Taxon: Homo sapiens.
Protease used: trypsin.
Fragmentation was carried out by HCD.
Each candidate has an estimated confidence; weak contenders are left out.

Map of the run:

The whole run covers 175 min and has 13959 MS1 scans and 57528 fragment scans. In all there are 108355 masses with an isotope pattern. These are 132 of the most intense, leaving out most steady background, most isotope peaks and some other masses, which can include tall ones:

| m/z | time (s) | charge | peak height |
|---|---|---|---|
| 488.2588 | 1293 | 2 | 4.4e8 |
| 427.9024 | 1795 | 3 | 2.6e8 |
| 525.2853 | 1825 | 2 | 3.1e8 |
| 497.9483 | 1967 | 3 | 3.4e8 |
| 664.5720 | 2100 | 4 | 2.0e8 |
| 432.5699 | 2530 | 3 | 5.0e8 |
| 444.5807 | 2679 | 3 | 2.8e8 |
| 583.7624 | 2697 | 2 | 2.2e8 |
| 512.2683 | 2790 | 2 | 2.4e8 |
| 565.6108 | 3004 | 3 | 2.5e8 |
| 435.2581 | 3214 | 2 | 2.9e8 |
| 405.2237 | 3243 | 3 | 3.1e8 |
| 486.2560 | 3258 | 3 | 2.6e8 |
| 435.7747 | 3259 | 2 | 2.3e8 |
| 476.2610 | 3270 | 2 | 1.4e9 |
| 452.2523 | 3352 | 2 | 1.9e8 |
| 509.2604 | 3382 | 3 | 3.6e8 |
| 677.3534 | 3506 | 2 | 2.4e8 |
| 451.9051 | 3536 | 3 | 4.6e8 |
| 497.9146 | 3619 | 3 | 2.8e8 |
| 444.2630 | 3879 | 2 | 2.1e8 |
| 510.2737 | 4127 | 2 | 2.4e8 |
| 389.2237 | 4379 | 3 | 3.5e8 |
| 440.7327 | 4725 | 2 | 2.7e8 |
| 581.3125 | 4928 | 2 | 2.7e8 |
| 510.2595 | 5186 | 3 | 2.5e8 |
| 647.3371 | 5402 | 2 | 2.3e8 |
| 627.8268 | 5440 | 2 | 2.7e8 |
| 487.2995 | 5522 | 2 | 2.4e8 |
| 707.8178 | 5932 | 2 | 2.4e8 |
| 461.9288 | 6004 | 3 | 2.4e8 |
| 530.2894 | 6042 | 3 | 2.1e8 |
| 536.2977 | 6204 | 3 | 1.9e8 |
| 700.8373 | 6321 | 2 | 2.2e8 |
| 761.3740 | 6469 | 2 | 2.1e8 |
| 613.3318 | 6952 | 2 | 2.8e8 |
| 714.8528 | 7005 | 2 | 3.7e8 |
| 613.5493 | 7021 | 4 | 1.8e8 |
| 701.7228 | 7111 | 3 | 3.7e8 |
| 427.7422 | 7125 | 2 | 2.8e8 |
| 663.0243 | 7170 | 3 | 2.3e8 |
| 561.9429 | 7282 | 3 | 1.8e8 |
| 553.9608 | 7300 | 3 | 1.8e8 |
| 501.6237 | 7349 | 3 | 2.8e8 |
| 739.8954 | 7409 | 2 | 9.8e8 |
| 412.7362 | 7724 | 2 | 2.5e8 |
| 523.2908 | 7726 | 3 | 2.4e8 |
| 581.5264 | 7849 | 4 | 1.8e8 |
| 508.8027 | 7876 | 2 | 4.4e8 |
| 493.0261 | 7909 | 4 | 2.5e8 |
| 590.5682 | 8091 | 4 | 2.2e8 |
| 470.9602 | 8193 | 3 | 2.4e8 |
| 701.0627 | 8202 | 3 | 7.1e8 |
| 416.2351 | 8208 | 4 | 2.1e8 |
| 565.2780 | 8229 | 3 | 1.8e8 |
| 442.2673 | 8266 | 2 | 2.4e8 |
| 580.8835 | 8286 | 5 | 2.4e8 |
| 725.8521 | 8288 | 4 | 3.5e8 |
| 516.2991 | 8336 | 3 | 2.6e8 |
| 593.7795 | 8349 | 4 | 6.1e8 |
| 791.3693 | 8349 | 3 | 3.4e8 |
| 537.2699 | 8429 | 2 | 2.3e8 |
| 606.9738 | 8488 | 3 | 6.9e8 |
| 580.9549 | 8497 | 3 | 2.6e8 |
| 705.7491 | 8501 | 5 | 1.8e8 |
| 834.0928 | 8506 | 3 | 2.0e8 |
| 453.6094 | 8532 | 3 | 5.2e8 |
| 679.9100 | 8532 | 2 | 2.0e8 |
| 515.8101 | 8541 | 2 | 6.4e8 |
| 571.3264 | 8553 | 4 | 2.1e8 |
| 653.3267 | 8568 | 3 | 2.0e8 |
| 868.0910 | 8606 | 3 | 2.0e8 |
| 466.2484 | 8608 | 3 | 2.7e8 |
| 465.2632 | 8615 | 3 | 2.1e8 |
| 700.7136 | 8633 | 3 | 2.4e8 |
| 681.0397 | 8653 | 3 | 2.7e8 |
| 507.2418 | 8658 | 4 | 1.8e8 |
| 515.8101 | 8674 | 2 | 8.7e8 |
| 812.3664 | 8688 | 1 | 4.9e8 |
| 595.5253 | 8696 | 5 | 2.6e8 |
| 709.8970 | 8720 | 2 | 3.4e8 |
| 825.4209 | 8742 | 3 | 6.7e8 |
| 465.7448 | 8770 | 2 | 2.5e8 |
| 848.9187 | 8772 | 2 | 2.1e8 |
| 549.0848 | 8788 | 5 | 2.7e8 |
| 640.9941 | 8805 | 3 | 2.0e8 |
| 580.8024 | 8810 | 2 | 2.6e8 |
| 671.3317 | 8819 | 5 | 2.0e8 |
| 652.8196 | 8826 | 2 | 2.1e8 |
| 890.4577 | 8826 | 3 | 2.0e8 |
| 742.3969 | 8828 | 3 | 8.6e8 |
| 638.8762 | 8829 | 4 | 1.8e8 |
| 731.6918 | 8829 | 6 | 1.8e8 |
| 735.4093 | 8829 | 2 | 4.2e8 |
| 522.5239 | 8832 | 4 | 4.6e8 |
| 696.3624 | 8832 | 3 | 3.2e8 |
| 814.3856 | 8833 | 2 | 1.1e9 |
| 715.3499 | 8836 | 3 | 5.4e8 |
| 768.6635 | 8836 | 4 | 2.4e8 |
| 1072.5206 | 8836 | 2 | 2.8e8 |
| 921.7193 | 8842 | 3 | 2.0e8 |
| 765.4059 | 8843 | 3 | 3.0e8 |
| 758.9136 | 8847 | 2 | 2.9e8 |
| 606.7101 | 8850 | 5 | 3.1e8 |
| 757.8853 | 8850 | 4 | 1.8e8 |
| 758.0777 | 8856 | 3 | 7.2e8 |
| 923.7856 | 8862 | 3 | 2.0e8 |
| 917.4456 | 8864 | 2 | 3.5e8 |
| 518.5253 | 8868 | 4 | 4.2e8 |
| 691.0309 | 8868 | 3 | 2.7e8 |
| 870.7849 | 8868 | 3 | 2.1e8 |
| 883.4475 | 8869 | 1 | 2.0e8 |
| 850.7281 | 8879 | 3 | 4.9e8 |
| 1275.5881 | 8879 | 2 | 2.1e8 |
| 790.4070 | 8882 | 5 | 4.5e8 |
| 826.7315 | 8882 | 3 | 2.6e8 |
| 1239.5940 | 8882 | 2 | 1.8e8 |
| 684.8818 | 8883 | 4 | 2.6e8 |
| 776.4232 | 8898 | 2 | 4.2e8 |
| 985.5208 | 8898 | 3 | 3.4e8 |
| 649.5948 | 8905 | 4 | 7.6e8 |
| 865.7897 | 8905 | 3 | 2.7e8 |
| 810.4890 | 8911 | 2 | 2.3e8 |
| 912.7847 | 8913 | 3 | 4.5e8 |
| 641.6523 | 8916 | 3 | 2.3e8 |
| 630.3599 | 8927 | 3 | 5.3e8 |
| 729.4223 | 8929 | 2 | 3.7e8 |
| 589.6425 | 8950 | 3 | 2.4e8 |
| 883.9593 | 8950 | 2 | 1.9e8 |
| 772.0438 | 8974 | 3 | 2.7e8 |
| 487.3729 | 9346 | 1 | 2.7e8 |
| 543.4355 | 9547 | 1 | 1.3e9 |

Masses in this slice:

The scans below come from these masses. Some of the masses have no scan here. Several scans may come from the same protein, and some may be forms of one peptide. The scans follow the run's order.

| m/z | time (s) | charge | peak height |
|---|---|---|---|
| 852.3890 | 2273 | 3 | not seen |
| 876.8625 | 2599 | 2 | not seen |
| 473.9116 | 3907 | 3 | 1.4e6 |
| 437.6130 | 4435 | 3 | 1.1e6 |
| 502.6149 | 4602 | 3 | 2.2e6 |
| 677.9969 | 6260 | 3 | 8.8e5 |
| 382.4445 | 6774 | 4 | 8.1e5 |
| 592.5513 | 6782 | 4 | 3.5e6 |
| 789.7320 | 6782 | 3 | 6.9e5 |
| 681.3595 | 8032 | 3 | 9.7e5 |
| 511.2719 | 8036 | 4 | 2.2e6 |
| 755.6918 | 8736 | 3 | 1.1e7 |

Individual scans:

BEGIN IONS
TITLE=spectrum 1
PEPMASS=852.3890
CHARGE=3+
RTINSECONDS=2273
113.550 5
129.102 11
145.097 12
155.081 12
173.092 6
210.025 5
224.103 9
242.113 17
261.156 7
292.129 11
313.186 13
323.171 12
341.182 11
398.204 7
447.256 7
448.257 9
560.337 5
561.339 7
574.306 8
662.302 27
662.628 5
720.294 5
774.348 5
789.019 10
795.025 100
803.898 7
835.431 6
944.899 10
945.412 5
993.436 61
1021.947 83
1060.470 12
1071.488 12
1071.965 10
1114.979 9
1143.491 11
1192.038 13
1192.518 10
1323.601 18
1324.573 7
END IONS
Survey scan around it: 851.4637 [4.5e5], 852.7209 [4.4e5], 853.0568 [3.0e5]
Interpretation: TAPGSVGPPDESHPGSSDSSASQSSVK
Estimated probability: 0.90
Source protein: A-kinase anchor protein 10, mitochondrial (AKAP10, O43572)
Fragment matches: 129.102 [y1-H2O], 145.097 [a2], 155.081 [b2-H2O], 173.092 [b2], 224.103 [int. PGS-H2O], 242.113 [int. PGS], 341.182 [int. PGSV], 398.204 [int. PGSVG], 662.302 [y14++], 774.348 [y16++], 795.025 [y25+++], 944.899 [y19++], 993.436 [y20++], 1021.947 [y21++], 1071.488 [y22++], 1192.038 [y25++], 1323.601 [y14]

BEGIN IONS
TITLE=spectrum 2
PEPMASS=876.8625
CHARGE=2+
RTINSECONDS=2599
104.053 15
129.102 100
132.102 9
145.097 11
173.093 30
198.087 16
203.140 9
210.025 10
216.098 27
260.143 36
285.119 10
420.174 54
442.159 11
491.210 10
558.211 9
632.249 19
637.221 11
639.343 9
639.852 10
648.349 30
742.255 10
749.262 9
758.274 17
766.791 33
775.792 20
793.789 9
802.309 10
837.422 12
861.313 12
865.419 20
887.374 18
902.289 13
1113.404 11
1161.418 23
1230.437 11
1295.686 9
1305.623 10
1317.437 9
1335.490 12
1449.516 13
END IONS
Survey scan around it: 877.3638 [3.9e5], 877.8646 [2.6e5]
Interpretation: MKC(cam)PDGGDNADSSNTAL
Estimated probability: 0.99
Source protein: UDP-N-acetylglucosamine--peptide N-acetylglucosaminyltransferase 110 kDa subunit (OGT, O15294)
Fragment matches: 104.053 [Imm-M], 132.102 [y1], 203.140 [y2], 260.143 [b2], 420.174 [b3], 632.249 [b5], 766.791 [b15-H2O++], 775.792 [b15++], 802.309 [b16-H2O++], 861.313 [b8], 1161.418 [b11], 1230.437 [b12-H2O], 1335.490 [b13], 1449.516 [b14]

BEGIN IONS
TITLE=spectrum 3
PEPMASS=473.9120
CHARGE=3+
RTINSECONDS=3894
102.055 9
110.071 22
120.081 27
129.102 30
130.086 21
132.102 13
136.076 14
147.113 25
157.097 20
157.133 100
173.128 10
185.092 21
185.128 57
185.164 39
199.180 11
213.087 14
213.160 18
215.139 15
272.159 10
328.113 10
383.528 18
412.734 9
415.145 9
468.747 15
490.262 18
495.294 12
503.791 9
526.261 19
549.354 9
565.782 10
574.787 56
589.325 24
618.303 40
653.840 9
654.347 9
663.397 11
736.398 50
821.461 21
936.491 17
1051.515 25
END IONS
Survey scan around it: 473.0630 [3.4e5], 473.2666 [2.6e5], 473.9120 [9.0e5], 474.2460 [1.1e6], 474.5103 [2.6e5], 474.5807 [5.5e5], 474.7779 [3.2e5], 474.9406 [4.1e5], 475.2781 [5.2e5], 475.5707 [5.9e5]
Interpretation: ALSPDDGTNFRVK
Estimated probability: 0.99
Source protein: UDP-N-acetylglucosamine--peptide N-acetylglucosaminyltransferase 110 kDa subunit (OGT, O15294)
Fragment matches: 120.081 [Imm-F], 129.102 [y1-H2O], 130.086 [y1-NH3], 147.113 [y1], 157.097 [int. SP-CO], 157.133 [a2], 185.092 [int. SP], 185.128 [b2], 213.087 [int. PD], 272.159 [b3], 328.113 [int. PDD], 383.528 [y10+++], 415.145 [int. SPDD], 468.747 [y8++], 526.261 [y9++], 549.354 [y4], 565.782 [y10-H2O++], 574.787 [y10++], 618.303 [y11++], 663.397 [y5], 821.461 [y7], 936.491 [y8], 1051.515 [y9]

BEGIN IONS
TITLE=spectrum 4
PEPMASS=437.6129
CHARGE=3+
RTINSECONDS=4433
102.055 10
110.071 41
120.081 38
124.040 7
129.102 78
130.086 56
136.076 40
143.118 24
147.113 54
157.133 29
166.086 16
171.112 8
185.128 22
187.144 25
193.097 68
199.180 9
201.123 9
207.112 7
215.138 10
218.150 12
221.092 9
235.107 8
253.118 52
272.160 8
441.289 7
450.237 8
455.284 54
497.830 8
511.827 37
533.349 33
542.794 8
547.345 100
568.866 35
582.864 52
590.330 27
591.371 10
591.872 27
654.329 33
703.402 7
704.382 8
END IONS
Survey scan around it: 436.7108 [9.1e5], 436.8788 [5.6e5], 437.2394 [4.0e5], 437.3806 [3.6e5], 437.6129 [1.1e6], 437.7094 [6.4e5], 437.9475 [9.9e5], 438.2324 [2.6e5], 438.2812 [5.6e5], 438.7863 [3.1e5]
Interpretation: LRAARLVEIAAK
Estimated probability: 0.90
Source protein: Peroxisomal acyl-coenzyme A oxidase 1 (ACOX1, Q15067)
Fragment matches: 102.055 [Imm-E], 129.102 [y1-H2O], 130.086 [y1-NH3], 147.113 [y1], 201.123 [y2-NH3], 218.150 [y2], 272.160 [y3-NH3], 455.284 [b8++], 511.827 [b9++], 547.345 [b10++], 582.864 [b11++]

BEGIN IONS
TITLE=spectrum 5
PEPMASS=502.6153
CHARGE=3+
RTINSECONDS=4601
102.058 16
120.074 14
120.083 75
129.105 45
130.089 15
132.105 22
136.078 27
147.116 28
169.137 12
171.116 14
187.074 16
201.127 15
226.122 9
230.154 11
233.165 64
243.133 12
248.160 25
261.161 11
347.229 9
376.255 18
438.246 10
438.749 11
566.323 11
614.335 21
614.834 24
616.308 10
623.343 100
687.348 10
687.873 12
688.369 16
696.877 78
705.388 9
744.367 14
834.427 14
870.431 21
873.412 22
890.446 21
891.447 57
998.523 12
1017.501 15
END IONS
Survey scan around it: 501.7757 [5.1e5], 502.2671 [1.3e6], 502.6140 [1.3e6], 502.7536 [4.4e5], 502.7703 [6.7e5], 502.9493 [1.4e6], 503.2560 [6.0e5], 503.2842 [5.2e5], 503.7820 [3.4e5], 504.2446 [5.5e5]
Interpretation: LFNEERLIDKTK
Estimated probability: 0.99
Source protein: Dystrophia myotonica WD repeat-containing protein (DMWD, Q09019)
Fragment matches: 233.165 [a2], 248.160 [y2], 261.161 [b2], 376.255 [y3], 566.323 [y9++], 614.335 [y10-H2O++], 614.834 [y10-NH3++], 623.343 [y10++], 687.873 [y11-H2O++], 688.369 [y11-NH3++], 696.877 [y11++], 998.523 [b8-NH3]

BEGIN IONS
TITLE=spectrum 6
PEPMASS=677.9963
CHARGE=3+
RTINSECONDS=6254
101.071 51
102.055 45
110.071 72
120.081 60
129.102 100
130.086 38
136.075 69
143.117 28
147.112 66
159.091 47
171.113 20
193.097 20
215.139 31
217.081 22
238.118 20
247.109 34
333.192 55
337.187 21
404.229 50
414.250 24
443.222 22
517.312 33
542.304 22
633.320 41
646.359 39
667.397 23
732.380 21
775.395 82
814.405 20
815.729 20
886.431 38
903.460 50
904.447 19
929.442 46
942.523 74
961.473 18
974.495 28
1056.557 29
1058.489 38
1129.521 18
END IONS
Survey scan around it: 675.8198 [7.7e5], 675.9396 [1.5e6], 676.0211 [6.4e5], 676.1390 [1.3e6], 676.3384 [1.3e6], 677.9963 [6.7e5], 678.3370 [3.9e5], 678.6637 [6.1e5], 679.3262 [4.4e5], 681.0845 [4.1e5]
Interpretation: KWVQGNTDEAQEELAWK
Estimated probability: 0.99
Source protein: A-kinase anchor protein 10, mitochondrial (AKAP10, O43572)
Fragment matches: 101.071 [Imm-Q], 102.055 [Imm-E], 129.102 [y1-H2O], 130.086 [y1-NH3], 147.112 [y1], 159.091 [Imm-W], 217.081 [int. TD], 333.192 [y2], 404.229 [y3], 414.250 [b3], 443.222 [y7-H2O++], 517.312 [y4], 542.304 [b4], 646.359 [y5], 775.395 [y6], 886.431 [y7-NH3], 903.460 [y7], 929.442 [b8], 974.495 [y8], 1058.489 [b9], 1129.521 [b10]

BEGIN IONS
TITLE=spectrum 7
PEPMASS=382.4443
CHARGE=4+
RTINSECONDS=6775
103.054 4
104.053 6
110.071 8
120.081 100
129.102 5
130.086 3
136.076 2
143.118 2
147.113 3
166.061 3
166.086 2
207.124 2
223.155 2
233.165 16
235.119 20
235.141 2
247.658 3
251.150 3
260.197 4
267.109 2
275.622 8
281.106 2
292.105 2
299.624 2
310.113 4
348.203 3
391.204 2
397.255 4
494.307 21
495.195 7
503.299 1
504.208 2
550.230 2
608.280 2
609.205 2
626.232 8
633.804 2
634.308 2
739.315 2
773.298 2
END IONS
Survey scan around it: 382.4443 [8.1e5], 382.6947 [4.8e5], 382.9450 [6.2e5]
Interpretation: FIGDHANMFPHLK
Estimated probability: 0.90
Source protein: UDP-N-acetylglucosamine--peptide N-acetylglucosaminyltransferase 110 kDa subunit (OGT, O15294)
Fragment matches: 104.053 [Imm-M], 110.071 [Imm-H], 120.081 [Imm-F], 129.102 [y1-H2O], 130.086 [y1-NH3], 147.113 [y1], 207.124 [int. PH-CO], 223.155 [int. HL-CO], 233.165 [a2], 235.119 [int. PH], 247.658 [y4++], 251.150 [int. HL], 260.197 [y2], 310.113 [int. GDH], 348.203 [int. PHL], 397.255 [y3], 494.307 [y4], 633.804 [y11++], 634.308 [y11++ iso1]

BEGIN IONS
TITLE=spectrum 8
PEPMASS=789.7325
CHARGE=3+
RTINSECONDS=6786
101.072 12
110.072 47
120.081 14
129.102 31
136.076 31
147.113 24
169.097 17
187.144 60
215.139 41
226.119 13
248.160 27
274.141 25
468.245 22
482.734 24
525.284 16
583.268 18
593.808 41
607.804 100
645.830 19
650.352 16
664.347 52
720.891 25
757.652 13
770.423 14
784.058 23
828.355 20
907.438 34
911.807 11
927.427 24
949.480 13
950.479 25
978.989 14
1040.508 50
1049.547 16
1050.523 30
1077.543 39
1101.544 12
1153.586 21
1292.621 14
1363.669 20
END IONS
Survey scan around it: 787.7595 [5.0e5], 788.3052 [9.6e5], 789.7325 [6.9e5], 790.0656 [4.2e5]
Interpretation: AADRIHQDGIHILVNMN(deam)GYTK
Estimated probability: 0.98
Source protein: UDP-N-acetylglucosamine--peptide N-acetylglucosaminyltransferase 110 kDa subunit (OGT, O15294)
Fragment matches: 101.072 [Imm-Q], 110.072 [Imm-H], 129.102 [y1-H2O], 136.076 [Imm-Y], 147.113 [y1], 248.160 [y2], 468.245 [y4], 482.734 [b9++], 583.268 [y5], 607.804 [b11++], 645.830 [y11++], 664.347 [b6], 720.891 [b13++], 770.423 [b14++], 784.058 [parent-NH3+++], 828.355 [y7], 907.438 [b8], 927.427 [y8], 950.479 [b17++], 978.989 [b18++], 1040.508 [y9], 1049.547 [a10], 1077.543 [b10], 1153.586 [y10]

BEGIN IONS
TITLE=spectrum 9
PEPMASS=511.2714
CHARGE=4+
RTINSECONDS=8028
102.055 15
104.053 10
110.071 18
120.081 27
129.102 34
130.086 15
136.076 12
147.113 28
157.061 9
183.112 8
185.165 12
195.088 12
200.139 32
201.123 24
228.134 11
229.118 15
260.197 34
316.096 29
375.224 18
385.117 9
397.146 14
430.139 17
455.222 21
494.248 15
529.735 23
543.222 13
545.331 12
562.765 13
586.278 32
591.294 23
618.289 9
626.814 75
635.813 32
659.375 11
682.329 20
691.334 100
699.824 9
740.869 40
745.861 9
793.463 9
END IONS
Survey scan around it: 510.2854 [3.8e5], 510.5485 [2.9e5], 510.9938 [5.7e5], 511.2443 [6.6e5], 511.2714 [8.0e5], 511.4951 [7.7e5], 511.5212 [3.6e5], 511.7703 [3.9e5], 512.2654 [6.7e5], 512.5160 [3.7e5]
Interpretation: SN(deam)GHIYDNRIVLNGIDLK
Estimated probability: 0.90
Source protein: UDP-N-acetylglucosamine--peptide N-acetylglucosaminyltransferase 110 kDa subunit (OGT, O15294)
Fragment matches: 110.071 [Imm-H], 129.102 [y1-H2O], 130.086 [y1-NH3], 136.076 [Imm-Y], 147.113 [y1], 195.088 [int. GH], 200.139 [int. LN-CO], 201.123 [int. ID-CO], 228.134 [int. LN], 229.118 [int. ID], 260.197 [y2], 375.224 [y3], 397.146 [b4], 529.735 [b9++], 545.331 [y5], 586.278 [b10++], 635.813 [b11++], 659.375 [y6], 740.869 [b13-NH3++]

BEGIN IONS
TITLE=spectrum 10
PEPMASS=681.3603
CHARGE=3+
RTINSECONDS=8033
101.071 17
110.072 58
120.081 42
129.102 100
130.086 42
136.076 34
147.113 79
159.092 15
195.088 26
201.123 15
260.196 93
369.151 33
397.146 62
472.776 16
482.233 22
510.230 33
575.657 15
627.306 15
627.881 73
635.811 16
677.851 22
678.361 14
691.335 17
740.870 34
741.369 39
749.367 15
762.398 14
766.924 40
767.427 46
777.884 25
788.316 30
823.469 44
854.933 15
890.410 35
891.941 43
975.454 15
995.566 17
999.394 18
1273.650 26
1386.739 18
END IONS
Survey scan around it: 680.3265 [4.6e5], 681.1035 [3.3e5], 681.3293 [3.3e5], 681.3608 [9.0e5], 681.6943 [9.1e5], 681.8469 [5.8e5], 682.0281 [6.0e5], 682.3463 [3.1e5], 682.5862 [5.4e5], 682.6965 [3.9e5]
The same neutral mass as scan 9, at another charge and at about the same time. The peaks in common include scan 9's b4, b11++, y1 and y2.
Interpretation: SN(deam)GHIYDNRIVLNGIDLK
Estimated probability: 0.85
Source protein: UDP-N-acetylglucosamine--peptide N-acetylglucosaminyltransferase 110 kDa subunit (OGT, O15294)
Fragment matches: 110.072 [Imm-H], 129.102 [y1-H2O], 130.086 [y1-NH3], 136.076 [Imm-Y], 147.113 [y1], 195.088 [int. GH], 260.196 [y2], 369.151 [a4], 397.146 [b4], 482.233 [a5], 510.230 [b5], 627.881 [y11++], 635.811 [b11++], 766.924 [y13++], 767.427 [y13++ iso1], 777.884 [b14++], 788.316 [b7], 823.469 [y14++], 891.941 [b16++]

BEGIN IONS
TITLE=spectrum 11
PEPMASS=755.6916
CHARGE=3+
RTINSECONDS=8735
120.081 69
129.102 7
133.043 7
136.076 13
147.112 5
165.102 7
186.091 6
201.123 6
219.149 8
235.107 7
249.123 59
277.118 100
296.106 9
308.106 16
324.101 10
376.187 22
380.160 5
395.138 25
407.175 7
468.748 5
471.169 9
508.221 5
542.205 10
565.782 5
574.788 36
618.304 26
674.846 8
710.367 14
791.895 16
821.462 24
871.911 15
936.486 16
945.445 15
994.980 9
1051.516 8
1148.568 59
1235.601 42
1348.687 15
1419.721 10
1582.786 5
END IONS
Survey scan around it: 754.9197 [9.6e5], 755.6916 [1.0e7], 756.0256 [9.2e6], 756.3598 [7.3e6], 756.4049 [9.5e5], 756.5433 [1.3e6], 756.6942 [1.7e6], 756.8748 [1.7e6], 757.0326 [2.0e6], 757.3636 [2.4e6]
Against scan 3, this peptide measures about 845.34 Da heavier. The peaks in common include that scan's y1, y7, y8, y8++, y9, y10++ and y11++.
Interpretation: FEVFC(cam)YALSPDDGTNFRVK
Estimated probability: 0.99
Source protein: UDP-N-acetylglucosamine--peptide N-acetylglucosaminyltransferase 110 kDa subunit (OGT, O15294)
Fragment matches: 120.081 [Imm-F], 129.102 [y1-H2O], 133.043 [Imm-C(cam)], 136.076 [Imm-Y], 147.112 [y1], 201.123 [int. LS], 235.107 [int. YA], 249.123 [a2], 277.118 [b2], 296.106 [int. C(cam)Y-CO], 308.106 [int. FC(cam)], 324.101 [int. C(cam)Y], 376.187 [b3], 395.138 [int. C(cam)YA], 407.175 [int. VFC(cam)], 468.748 [y8++], 471.169 [int. FC(cam)Y], 508.221 [int. C(cam)YAL], 542.205 [int. FC(cam)YA], 565.782 [y10-H2O++], 574.788 [y10++], 618.304 [y11++], 674.846 [y12++], 710.367 [y13++], 791.895 [y14++], 821.462 [y7], 871.911 [y15++], 936.486 [y8], 945.445 [y16++], 994.980 [y17++], 1051.516 [y9], 1148.568 [y10], 1235.601 [y11], 1348.687 [y12], 1419.721 [y13], 1582.786 [y14]

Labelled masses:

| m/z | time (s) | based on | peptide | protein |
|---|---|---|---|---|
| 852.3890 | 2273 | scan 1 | TAPGSVGPPDESHPGSSDSSASQSSVK | AKAP10 |
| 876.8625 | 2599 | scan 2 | MKC(cam)PDGGDNADSSNTAL | OGT |
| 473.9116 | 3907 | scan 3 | ALSPDDGTNFRVK | OGT |
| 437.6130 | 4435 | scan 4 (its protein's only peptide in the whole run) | LRAARLVEIAAK | ACOX1 (rests on one peptide) |
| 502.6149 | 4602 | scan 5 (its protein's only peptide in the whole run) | LFNEERLIDKTK | DMWD (rests on one peptide) |
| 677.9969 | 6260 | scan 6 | KWVQGNTDEAQEELAWK | AKAP10 |
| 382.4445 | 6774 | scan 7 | FIGDHANMFPHLK | OGT |
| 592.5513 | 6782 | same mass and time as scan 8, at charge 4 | AADRIHQDGIHILVNMN(deam)GYTK | OGT |
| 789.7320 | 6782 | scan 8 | AADRIHQDGIHILVNMN(deam)GYTK | OGT |
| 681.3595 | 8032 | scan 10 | SN(deam)GHIYDNRIVLNGIDLK | OGT |
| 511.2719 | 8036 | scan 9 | SN(deam)GHIYDNRIVLNGIDLK | OGT |
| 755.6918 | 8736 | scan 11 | FEVFC(cam)YALSPDDGTNFRVK | OGT |

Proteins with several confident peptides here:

- Scans 1 and 6: 2 peptides of A-kinase anchor protein 10, mitochondrial (AKAP10, O43572). These scans cover residues 525-551 and 621-637 of its 662 residues.
- Scans 2, 3, 7, 8, 9, 10 and 11: 6 peptides of UDP-N-acetylglucosamine--peptide N-acetylglucosaminyltransferase 110 kDa subunit (OGT, O15294). These scans cover residues 586-604, 624-644, 704-716, 725-742 and 756-772 of its 1046 residues.